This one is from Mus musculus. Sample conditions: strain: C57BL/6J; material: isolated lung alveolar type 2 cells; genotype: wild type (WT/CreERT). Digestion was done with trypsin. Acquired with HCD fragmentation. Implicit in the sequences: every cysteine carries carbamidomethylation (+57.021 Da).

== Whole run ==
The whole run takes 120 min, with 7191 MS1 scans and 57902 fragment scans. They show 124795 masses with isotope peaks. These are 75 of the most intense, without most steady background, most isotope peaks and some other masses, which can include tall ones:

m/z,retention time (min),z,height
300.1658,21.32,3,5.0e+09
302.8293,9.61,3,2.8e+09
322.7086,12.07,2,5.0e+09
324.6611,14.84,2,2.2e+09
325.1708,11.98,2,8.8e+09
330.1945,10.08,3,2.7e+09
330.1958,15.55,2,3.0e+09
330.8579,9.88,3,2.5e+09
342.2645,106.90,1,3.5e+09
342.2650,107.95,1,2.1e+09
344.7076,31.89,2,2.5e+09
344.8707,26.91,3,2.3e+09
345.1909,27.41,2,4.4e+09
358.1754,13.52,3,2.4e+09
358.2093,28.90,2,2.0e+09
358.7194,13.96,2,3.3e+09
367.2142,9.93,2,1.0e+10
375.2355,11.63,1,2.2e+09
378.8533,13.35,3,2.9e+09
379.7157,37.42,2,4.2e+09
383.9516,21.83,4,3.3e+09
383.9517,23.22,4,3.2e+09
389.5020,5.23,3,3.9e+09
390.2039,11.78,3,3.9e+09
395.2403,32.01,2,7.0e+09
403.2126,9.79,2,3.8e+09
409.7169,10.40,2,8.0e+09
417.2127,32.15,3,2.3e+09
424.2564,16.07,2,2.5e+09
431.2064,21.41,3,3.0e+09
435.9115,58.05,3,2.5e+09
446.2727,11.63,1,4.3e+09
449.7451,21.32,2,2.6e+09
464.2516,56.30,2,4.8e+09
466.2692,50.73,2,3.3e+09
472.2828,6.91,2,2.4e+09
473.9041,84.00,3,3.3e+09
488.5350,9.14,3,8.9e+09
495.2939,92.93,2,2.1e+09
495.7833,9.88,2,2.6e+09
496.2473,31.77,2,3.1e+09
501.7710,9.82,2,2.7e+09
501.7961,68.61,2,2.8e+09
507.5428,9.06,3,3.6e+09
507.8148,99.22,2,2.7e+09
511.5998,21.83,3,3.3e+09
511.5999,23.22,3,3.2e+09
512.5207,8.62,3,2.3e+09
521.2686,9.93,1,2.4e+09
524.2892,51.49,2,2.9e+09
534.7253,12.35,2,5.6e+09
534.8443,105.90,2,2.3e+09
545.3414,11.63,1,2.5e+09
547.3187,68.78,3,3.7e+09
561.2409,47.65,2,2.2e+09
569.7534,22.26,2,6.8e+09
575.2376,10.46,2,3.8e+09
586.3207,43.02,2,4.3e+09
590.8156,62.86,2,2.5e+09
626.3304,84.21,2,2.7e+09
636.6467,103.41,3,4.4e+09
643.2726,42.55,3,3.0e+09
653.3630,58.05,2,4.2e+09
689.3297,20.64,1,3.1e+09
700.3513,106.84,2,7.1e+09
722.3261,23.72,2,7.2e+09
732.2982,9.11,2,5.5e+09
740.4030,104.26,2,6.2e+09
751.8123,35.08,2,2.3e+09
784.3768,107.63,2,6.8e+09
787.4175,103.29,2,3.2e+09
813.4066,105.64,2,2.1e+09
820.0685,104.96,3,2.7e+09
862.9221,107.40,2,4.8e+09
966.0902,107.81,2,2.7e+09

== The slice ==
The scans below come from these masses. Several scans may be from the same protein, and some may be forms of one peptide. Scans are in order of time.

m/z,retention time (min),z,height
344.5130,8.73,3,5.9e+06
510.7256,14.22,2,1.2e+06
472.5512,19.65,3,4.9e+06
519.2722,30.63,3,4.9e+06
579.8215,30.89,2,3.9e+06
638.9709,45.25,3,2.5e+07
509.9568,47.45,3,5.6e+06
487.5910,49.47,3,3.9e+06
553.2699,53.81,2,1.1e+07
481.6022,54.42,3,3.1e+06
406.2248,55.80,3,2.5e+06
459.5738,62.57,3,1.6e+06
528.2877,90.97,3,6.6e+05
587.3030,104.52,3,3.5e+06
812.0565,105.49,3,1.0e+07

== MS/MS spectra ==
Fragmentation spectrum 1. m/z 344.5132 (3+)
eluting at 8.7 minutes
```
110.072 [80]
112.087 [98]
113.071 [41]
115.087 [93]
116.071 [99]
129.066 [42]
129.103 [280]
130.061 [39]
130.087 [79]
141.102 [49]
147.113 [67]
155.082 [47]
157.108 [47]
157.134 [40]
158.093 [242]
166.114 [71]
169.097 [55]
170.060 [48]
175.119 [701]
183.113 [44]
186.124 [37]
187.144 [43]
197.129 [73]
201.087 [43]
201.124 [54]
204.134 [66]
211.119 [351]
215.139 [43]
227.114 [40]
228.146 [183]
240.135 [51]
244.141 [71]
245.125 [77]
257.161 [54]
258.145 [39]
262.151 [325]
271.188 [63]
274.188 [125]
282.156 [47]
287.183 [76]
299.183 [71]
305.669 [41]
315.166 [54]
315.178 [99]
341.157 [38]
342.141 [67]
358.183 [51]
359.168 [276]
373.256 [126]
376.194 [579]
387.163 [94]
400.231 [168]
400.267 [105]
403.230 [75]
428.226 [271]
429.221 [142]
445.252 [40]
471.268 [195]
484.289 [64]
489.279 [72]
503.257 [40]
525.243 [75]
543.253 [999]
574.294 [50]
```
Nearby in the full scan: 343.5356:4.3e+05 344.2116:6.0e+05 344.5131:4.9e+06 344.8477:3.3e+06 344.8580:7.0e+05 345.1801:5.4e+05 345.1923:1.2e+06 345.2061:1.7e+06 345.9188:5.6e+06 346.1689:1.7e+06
Top hit: ARAEDLNSR, probability 0.99
From: Transmembrane emp24 domain-containing protein 3 (Tmed3, Q78IS1)
Peak identities: {"immonium R-17": 112.087, "y1-18": 157.108, "y1-17": 158.093, "y1": 175.119, "AE internal": 201.087, "b2-17": 211.119, "b2": 228.146, "y2-18": 244.141, "y2-17": 245.125, "y2": 262.151, "a3": 271.188, "b3-17": 282.156, "b3": 299.183, "LNS internal": 315.166, "y3-18": 358.183, "y3-17": 359.168, "y3": 376.194, "a4": 400.231, "b4": 428.226, "y4-18": 471.268, "y4": 489.279, "b5-18": 525.243, "b5": 543.253}

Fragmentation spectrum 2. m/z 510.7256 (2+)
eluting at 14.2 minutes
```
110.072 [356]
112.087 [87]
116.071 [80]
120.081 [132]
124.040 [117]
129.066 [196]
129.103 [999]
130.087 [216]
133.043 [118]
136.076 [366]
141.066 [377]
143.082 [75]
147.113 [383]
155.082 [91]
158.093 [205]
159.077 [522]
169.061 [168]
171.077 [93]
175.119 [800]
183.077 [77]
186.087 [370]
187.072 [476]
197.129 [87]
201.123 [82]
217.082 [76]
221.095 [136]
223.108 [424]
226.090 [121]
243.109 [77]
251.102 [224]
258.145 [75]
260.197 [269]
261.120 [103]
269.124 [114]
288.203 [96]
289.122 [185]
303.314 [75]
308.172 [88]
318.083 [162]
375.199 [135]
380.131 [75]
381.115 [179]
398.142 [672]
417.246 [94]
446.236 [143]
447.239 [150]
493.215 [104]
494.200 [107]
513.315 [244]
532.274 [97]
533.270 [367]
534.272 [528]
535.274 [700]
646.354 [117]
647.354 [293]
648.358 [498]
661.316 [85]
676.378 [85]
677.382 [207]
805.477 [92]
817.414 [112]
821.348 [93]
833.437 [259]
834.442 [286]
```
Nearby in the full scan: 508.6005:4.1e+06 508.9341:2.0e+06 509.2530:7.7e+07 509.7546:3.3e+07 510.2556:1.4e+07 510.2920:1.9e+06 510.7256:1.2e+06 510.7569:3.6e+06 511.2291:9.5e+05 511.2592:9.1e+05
Top hit: QACEDELR, probability 0.90
From: E3 ubiquitin-protein ligase BRE1B (Rnf40, Q3U319)
Peak identities: {"immonium R-17": 112.087, "immonium C(cam)": 133.043, "y1-17": 158.093, "y1": 175.119, "b2-17": 183.077, "y2": 288.203, "y3": 417.246, "y4": 532.274, "y5": 661.316, "y6": 821.348}
Probable second peptide in the scan: GEGQLSAAER (2+, m/z 509.25): b2 187.072, y3 375.199, y4 446.236, y5 533.270, y6 646.354

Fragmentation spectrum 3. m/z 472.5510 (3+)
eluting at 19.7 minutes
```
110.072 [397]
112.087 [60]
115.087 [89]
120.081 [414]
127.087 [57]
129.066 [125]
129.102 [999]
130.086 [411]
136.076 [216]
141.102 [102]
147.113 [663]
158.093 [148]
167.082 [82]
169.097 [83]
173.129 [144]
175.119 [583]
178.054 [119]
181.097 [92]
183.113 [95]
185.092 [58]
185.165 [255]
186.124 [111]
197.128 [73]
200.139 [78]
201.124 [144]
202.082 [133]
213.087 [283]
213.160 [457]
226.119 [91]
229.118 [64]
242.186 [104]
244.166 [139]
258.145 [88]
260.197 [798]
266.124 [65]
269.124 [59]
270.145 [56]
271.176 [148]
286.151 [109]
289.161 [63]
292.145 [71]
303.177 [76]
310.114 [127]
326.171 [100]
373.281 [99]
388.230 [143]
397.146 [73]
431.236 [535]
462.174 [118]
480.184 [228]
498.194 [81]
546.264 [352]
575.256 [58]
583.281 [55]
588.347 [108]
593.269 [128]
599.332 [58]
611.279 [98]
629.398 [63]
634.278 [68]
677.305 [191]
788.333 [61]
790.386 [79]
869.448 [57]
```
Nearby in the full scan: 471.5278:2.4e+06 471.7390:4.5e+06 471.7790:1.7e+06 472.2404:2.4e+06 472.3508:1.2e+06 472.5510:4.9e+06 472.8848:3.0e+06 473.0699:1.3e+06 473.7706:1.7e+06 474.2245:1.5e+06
Top hit: DGHSTLQMDGAQR, probability 0.99
From: Inward rectifier potassium channel 13 (Kcnj13, P86046)
Peak identities: {"immonium H": 110.072, "immonium R-17": 112.087, "y1-17": 158.093, "y1": 175.119, "y2-17": 286.151, "y2": 303.177, "b3": 310.114, "b4": 397.146, "y4": 431.236, "b5-18": 480.184, "b5": 498.194, "y5": 546.264, "a6": 583.281, "b6-18": 593.269, "b6": 611.279, "y6": 677.305, "y7-17": 788.333}

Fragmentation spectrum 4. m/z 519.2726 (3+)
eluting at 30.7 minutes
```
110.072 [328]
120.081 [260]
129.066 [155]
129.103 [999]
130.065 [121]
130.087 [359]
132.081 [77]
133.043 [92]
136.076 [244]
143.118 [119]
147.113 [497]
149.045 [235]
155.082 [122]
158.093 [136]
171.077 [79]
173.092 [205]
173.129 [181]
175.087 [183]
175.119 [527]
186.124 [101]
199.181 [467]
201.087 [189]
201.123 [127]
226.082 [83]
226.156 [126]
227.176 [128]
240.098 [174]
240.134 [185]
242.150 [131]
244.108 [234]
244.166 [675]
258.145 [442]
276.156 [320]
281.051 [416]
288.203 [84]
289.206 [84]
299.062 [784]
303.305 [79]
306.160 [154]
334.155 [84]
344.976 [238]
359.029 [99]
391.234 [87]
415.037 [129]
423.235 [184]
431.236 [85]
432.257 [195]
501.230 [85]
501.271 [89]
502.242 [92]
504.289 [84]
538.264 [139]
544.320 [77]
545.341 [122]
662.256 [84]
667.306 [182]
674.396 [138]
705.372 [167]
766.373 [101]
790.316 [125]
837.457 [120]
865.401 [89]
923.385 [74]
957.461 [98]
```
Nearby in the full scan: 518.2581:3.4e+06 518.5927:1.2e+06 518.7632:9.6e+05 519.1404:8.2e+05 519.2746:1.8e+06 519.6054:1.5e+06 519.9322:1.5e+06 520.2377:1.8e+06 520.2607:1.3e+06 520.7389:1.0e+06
Top hit: LLAEATSHQESIEK, probability 0.90
From: Nesprin-1 (Syne1, Q6ZWR6)
Peak identities: {"immonium H": 110.072, "y1-18": 129.103, "y1-17": 130.087, "y1": 147.113, "a2": 199.181, "b2": 227.176, "y2-18": 258.145, "y2": 276.156, "y8": 957.461}

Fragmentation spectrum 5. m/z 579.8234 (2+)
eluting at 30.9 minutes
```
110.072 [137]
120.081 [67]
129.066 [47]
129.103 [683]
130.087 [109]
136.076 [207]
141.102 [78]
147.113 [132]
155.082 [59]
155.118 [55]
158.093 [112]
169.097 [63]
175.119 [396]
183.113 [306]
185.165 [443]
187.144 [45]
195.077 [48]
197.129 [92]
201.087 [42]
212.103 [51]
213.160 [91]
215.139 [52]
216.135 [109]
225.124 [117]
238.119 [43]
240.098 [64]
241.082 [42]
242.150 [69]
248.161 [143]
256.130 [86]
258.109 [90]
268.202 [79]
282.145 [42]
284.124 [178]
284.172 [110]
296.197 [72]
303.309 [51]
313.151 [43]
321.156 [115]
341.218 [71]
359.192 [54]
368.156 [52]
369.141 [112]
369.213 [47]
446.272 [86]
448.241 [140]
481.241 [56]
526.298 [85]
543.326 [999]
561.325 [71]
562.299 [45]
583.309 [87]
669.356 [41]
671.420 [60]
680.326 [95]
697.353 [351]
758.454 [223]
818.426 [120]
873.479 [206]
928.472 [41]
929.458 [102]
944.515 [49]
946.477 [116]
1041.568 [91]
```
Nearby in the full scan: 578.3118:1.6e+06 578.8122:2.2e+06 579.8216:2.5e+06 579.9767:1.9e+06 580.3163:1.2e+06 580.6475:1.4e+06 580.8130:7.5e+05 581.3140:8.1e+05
Top hit: VLQEQIAETK, probability 0.99
From: GRIP and coiled-coil domain-containing protein 1 (Gcc1, Q9D4H2)
Peak identities: {"y1-18": 129.103, "y1-17": 130.087, "y1": 147.113, "a2": 185.165, "b2": 213.160, "y2": 248.161, "b3": 341.218, "y3-18": 359.192, "y4": 448.241, "y5": 561.325, "y7": 818.426, "y8-18": 928.472, "y8-17": 929.458, "y8": 946.477, "y9-18": 1041.568}

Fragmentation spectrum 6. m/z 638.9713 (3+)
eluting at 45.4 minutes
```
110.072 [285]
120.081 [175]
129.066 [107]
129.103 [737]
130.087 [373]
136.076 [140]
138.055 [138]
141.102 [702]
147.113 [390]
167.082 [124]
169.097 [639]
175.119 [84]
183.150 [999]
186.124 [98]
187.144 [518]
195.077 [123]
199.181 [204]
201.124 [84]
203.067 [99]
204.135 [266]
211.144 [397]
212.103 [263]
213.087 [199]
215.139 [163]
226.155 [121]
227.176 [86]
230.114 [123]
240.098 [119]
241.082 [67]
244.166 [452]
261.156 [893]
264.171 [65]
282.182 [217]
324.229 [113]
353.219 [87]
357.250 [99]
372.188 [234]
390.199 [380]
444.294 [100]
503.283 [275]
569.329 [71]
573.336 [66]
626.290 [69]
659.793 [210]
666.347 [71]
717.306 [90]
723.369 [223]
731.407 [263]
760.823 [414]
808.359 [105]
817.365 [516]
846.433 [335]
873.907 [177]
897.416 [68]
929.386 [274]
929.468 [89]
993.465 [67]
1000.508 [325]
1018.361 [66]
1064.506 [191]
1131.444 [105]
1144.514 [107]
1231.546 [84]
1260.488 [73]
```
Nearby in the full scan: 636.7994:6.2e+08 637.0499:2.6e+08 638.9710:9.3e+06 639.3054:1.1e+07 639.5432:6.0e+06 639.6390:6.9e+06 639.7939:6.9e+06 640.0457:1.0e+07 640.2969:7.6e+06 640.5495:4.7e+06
Top hit: no confident match

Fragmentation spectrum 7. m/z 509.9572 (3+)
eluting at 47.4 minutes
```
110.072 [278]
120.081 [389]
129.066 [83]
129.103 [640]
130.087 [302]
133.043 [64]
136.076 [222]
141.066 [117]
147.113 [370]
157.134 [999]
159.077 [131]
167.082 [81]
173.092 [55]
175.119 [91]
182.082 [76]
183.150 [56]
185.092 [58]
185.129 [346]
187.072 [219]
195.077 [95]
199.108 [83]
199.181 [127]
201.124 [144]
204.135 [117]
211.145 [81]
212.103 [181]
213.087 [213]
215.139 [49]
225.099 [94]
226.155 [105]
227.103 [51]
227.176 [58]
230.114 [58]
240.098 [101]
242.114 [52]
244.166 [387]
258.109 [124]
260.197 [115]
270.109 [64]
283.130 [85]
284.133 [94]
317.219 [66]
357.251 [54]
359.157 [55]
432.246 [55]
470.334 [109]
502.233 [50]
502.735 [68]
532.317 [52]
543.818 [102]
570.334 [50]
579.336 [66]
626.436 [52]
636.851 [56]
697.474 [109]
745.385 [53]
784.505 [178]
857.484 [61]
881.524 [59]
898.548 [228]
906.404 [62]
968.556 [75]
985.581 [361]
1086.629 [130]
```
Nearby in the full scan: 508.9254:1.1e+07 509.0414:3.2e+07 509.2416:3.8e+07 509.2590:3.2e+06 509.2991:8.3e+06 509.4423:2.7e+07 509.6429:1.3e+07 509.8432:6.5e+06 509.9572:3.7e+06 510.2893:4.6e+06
Top hit: ALADATSNSARPLLK, probability 0.99
From: Phospholipid-transporting ATPase (Atp11a, E9Q3G7)
Peak identities: {"y1-18": 129.103, "y1-17": 130.087, "SA-18 internal": 141.066, "y1": 147.113, "a2": 157.134, "SA internal": 159.077, "AT internal": 173.092, "PL-28 internal": 183.150, "b2": 185.129, "AD internal": 187.072, "LL-28 internal": 199.181, "PL internal": 211.145, "LL internal": 227.176, "ADA internal": 258.109, "y2": 260.197, "ADAT internal": 359.157, "y4": 470.334, "y10^2": 543.818, "y11-18^2": 570.334, "y11^2": 579.336, "y5": 626.436, "y12^2": 636.851, "y6": 697.474, "y7": 784.505, "y8-17": 881.524, "y8": 898.548, "y9-17": 968.556, "y9": 985.581, "y10": 1086.629}

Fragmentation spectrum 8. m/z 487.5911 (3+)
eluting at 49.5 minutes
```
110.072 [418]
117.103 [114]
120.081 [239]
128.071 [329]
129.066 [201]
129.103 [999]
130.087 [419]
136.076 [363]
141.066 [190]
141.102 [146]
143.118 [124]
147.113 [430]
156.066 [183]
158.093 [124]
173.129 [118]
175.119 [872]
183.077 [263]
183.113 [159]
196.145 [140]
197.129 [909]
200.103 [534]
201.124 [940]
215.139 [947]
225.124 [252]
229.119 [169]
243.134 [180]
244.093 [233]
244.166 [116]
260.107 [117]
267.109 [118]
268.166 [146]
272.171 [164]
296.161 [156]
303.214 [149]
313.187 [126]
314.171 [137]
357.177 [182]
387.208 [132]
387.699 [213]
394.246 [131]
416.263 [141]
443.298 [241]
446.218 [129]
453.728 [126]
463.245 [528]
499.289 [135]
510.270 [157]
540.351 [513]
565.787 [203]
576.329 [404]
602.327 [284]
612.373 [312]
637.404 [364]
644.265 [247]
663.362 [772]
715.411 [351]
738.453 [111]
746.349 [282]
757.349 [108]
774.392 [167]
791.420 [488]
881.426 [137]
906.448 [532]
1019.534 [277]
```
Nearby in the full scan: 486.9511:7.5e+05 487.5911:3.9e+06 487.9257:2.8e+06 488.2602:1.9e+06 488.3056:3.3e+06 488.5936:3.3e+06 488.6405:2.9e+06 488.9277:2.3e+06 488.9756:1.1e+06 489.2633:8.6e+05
Top hit: ELAQLDQSICKR, probability 0.99
From: Divergent protein kinase domain 2A (Dipk2a, Q3USZ8)
Peak identities: {"y1-17": 158.093, "y1": 175.119, "a2": 215.139, "b2-18": 225.124, "b2": 243.134, "b3-18": 296.161, "y2": 303.214, "LAQ internal": 313.187, "b3": 314.171, "QLD internal": 357.177, "y6-18^2": 387.208, "y6-17^2": 387.699, "y3-17": 446.218, "y7^2": 453.728, "y3": 463.245, "y8^2": 510.270, "y9-17^2": 565.787, "y4": 576.329, "y5": 663.362, "y6-17": 774.392, "y6": 791.420, "y7": 906.448, "y8": 1019.534}

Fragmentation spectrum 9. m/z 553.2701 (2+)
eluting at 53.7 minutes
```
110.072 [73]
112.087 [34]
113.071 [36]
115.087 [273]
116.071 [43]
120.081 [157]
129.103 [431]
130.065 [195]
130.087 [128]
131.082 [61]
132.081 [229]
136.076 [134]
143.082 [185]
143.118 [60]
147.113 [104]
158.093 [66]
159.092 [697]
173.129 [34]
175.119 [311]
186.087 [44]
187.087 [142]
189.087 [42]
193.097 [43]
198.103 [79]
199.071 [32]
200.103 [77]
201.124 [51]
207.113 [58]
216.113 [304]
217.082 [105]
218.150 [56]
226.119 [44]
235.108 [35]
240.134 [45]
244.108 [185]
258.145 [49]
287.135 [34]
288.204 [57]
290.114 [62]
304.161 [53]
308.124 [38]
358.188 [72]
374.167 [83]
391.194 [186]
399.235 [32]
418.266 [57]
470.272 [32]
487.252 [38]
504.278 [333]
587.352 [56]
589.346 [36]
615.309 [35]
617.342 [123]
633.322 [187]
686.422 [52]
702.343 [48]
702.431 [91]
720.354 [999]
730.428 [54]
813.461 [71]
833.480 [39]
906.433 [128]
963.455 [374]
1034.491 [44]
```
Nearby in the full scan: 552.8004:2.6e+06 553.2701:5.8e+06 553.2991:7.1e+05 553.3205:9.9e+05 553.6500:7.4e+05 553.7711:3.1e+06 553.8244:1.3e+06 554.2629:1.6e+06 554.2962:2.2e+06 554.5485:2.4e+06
Top hit: AAGWSELSER, probability 0.99
From: Pterin-4-alpha-carbinolamine dehydratase 2 (Pcbd2, Q9CZL5)
Peak identities: {"immonium R-17": 112.087, "a2": 115.087, "b2": 143.082, "y1-17": 158.093, "immonium W": 159.092, "LS-28 internal": 173.129, "y1": 175.119, "SE-28 internal": 189.087, "SE-18 internal": 199.071, "b3": 200.103, "LS internal": 201.124, "GW-28 internal": 216.113, "SE internal": 217.082, "GW internal": 244.108, "y2-17": 287.135, "y2": 304.161, "y3-17": 374.167, "y3": 391.194, "y4-17": 487.252, "y4": 504.278, "y5-18": 615.309, "y5": 633.322, "y6-18": 702.343, "y6": 720.354, "y7": 906.433, "y8": 963.455, "y9": 1034.491}

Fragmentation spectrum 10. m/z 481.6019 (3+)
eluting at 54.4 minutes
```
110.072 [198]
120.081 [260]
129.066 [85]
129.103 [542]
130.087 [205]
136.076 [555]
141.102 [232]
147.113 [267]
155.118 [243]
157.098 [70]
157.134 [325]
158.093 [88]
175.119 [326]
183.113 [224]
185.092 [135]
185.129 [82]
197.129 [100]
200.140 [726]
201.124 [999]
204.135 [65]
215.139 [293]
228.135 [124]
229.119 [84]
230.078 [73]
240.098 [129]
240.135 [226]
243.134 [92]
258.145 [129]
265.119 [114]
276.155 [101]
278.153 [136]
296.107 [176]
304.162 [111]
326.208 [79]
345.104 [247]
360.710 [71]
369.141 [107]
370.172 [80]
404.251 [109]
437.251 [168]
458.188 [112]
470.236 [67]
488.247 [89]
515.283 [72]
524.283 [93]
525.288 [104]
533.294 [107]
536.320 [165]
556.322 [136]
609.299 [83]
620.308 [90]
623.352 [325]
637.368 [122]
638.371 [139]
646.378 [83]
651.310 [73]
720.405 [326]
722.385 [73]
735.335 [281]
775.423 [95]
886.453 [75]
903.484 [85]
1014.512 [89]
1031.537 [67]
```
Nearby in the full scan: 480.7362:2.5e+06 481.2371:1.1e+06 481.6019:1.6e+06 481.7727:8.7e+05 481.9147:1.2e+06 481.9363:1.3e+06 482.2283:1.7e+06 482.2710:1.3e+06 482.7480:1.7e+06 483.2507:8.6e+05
Top hit: NIAIQQELEKEK, probability 0.99
From: STAM-binding protein (Stambp, Q9CQ26)
Peak identities: {"y1-18": 129.103, "y1-17": 130.087, "y1": 147.113, "a2": 200.140, "b2": 228.135, "y2-18": 258.145, "y2": 276.155, "y3": 404.251, "y4-18": 515.283, "y4": 533.294, "y5": 646.378, "y6": 775.423, "y7-17": 886.453, "y7": 903.484, "y8-17": 1014.512, "y8": 1031.537}

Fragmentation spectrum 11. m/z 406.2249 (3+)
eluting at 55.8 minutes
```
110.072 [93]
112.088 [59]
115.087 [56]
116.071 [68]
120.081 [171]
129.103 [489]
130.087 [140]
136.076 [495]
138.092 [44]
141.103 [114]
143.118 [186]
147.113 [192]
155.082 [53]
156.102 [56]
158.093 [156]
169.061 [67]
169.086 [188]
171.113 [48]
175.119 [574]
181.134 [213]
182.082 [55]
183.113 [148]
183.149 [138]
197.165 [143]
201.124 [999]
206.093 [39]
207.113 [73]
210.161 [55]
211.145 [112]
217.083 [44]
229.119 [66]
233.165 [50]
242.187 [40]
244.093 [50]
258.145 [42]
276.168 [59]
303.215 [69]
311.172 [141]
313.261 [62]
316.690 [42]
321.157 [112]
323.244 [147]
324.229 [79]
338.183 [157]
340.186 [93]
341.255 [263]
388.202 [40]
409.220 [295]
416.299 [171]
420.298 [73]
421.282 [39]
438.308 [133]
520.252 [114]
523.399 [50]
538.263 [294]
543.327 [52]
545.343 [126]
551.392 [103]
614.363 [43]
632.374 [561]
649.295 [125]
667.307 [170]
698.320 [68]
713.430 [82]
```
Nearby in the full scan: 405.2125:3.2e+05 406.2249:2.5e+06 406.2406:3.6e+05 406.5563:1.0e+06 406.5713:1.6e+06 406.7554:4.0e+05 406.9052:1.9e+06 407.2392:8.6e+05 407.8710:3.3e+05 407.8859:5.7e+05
Top hit: DLEGGISELKR, probability 0.99
From: Nesprin-1 (Syne1, Q6ZWR6)
Peak identities: {"immonium R-17": 112.088, "y1-17": 158.093, "y1": 175.119, "a2": 201.124, "b2": 229.119, "EGG internal": 244.093, "GIS internal": 258.145, "y2": 303.215, "y5^2": 316.690, "y3": 416.299, "y4": 545.343, "y5-18": 614.363, "y5": 632.374}
Probable second peptide in the scan: KVLPLEEAYR (3+, m/z 406.57): y2 338.183, b3 341.255, y3 409.220, b4 438.308, y4 538.263, b5 551.392, y5 667.307

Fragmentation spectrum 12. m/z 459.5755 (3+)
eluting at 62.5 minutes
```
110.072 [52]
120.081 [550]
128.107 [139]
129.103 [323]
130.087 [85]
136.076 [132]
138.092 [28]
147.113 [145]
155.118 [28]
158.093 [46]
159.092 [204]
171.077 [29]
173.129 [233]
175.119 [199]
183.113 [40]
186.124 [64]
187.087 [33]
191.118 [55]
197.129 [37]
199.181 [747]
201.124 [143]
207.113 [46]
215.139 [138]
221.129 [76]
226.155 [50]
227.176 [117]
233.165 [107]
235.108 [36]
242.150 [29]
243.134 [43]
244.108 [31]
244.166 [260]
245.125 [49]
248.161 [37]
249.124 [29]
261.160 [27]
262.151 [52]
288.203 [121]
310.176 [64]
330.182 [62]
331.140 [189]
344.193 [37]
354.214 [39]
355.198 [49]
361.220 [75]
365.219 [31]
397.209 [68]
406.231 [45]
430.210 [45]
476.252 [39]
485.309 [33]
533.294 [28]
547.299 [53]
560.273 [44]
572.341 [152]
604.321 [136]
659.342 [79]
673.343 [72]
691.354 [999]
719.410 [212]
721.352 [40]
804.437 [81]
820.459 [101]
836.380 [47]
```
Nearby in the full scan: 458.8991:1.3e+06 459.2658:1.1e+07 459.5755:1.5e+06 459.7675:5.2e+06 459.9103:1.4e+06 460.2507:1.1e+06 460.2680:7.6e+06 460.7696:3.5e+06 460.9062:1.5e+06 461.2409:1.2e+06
Top hit: LELGKDWESATK, probability 0.90
From: Protein mono-ADP-ribosyltransferase PARP4 (Parp4, E9PYK3)
Peak identities: {"y1-18": 129.103, "y1-17": 130.087, "y1": 147.113, "immonium W": 159.092, "a2": 215.139, "b2": 243.134, "y2": 248.161, "y4": 406.231, "y6": 721.352, "y7": 836.380}

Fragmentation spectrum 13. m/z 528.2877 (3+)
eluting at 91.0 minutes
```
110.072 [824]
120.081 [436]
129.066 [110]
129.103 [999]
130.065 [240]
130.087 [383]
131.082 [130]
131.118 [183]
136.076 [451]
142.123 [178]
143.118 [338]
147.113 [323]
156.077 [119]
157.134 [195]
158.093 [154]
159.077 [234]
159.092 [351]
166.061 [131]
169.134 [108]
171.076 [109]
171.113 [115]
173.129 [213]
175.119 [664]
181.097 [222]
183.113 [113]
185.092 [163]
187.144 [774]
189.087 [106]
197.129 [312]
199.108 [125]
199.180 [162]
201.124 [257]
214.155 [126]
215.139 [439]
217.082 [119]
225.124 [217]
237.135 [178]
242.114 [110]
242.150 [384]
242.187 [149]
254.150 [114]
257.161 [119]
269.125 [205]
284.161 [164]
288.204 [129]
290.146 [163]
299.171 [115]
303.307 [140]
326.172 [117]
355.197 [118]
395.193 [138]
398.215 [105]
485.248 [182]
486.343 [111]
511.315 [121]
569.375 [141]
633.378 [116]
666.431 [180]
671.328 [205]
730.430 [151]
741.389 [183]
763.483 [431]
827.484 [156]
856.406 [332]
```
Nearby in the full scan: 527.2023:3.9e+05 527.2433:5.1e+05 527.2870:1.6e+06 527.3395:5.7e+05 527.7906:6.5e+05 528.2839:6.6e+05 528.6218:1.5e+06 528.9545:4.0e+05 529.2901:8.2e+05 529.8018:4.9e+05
Top hit: IQLTSALGQWSNHK, probability 0.90
From: Nesprin-1 (Syne1, Q6ZWR6)
Peak identities: {"immonium H": 110.072, "y1-18": 129.103, "y1-17": 130.087, "y1": 147.113, "immonium W": 159.092, "a2": 214.155, "b2-17": 225.124, "b2": 242.150, "LGQ internal": 299.171, "y3": 398.215, "y4": 485.248, "y5": 671.328, "y7": 856.406}

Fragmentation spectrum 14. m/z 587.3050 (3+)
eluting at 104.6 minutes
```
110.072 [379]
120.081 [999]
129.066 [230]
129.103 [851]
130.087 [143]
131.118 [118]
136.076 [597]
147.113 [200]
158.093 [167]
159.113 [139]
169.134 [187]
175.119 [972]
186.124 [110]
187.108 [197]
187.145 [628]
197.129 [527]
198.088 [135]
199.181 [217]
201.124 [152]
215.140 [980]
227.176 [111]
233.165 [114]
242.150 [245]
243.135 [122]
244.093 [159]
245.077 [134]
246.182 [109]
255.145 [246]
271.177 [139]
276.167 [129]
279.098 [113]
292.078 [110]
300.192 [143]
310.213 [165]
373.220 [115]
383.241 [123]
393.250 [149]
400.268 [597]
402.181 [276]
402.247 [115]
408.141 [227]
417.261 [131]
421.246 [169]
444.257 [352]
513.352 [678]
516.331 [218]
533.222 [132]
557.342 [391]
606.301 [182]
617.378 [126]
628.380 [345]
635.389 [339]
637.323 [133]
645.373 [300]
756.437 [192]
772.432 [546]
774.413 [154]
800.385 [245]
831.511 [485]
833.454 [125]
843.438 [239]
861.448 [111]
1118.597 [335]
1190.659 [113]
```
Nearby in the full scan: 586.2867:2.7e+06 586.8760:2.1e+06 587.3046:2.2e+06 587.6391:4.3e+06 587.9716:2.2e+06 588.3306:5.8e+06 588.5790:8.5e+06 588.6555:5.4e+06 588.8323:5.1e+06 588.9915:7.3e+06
Top hit: IQCMLQDVGSALATPR, probability 0.90
From: Corrinoid adenosyltransferase MMAB (Mmab, Q9D273)
Peak identities: {"y1-17": 158.093, "y1": 175.119, "b2": 242.150, "y2-17": 255.145, "y3": 373.220, "b3": 402.181, "y4": 444.257, "b4": 533.222, "y5": 557.342, "y6": 628.380, "y8": 772.432}

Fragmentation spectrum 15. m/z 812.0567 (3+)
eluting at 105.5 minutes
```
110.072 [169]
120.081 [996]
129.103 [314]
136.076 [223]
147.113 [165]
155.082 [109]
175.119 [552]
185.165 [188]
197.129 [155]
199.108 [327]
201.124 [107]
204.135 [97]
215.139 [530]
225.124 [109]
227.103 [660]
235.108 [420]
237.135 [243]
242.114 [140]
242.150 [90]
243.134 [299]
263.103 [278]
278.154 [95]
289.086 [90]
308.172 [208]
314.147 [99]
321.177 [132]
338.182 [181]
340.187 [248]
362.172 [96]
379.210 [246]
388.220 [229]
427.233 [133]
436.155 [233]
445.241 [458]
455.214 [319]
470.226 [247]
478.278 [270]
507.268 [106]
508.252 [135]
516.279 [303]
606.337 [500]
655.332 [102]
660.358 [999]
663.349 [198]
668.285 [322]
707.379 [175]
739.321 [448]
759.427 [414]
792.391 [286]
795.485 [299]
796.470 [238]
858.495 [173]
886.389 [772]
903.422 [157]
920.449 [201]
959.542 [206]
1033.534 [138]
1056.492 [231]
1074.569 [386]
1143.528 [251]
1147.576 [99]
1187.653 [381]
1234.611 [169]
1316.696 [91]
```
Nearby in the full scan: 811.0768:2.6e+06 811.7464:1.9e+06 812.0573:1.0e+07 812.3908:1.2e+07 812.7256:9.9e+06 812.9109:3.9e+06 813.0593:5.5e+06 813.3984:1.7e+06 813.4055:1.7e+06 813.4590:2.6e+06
Top hit: VHAAVQPGSLDSESGIFACAFDR, probability 0.99
From: Pleiotropic regulator 1 (Plrg1, Q922V4)
Peak identities: {"immonium H": 110.072, "immonium F": 120.081, "y1": 175.119, "b2": 237.135, "PGS internal": 242.114, "AAV internal": 242.150, "b3": 308.172, "b4": 379.210, "PGSLD internal": 470.226, "b5": 478.278, "y4": 508.252, "b6": 606.337, "y5": 668.285, "y6": 739.321, "y7": 886.389, "y9": 1056.492, "y10": 1143.528}

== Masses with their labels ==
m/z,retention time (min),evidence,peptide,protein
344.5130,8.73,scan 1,ARAEDLNSR,Tmed3
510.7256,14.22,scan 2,QACEDELR,Rnf40
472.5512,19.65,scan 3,DGHSTLQMDGAQR,Kcnj13
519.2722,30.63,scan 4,LLAEATSHQESIEK,Syne1
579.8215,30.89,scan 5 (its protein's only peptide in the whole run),VLQEQIAETK,Gcc1 (rests on one peptide)
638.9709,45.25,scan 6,unknown,-
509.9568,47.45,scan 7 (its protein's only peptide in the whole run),ALADATSNSARPLLK,Atp11a (rests on one peptide)
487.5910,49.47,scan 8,ELAQLDQSICKR,Dipk2a
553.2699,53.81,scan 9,AAGWSELSER,Pcbd2
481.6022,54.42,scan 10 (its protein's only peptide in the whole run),NIAIQQELEKEK,Stambp (rests on one peptide)
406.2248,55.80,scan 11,DLEGGISELKR,Syne1
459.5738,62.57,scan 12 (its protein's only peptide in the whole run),LELGKDWESATK,Parp4 (rests on one peptide)
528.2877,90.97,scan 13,IQLTSALGQWSNHK,Syne1
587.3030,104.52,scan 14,IQCMLQDVGSALATPR,Mmab
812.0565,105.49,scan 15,VHAAVQPGSLDSESGIFACAFDR,Plrg1

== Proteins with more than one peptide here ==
- Scans 4, 11 and 13: 3 peptides of Nesprin-1 (Syne1, Q6ZWR6). These scans cover residues 5361-5374, 6538-6548 and 7126-7139 of its 8799 residues.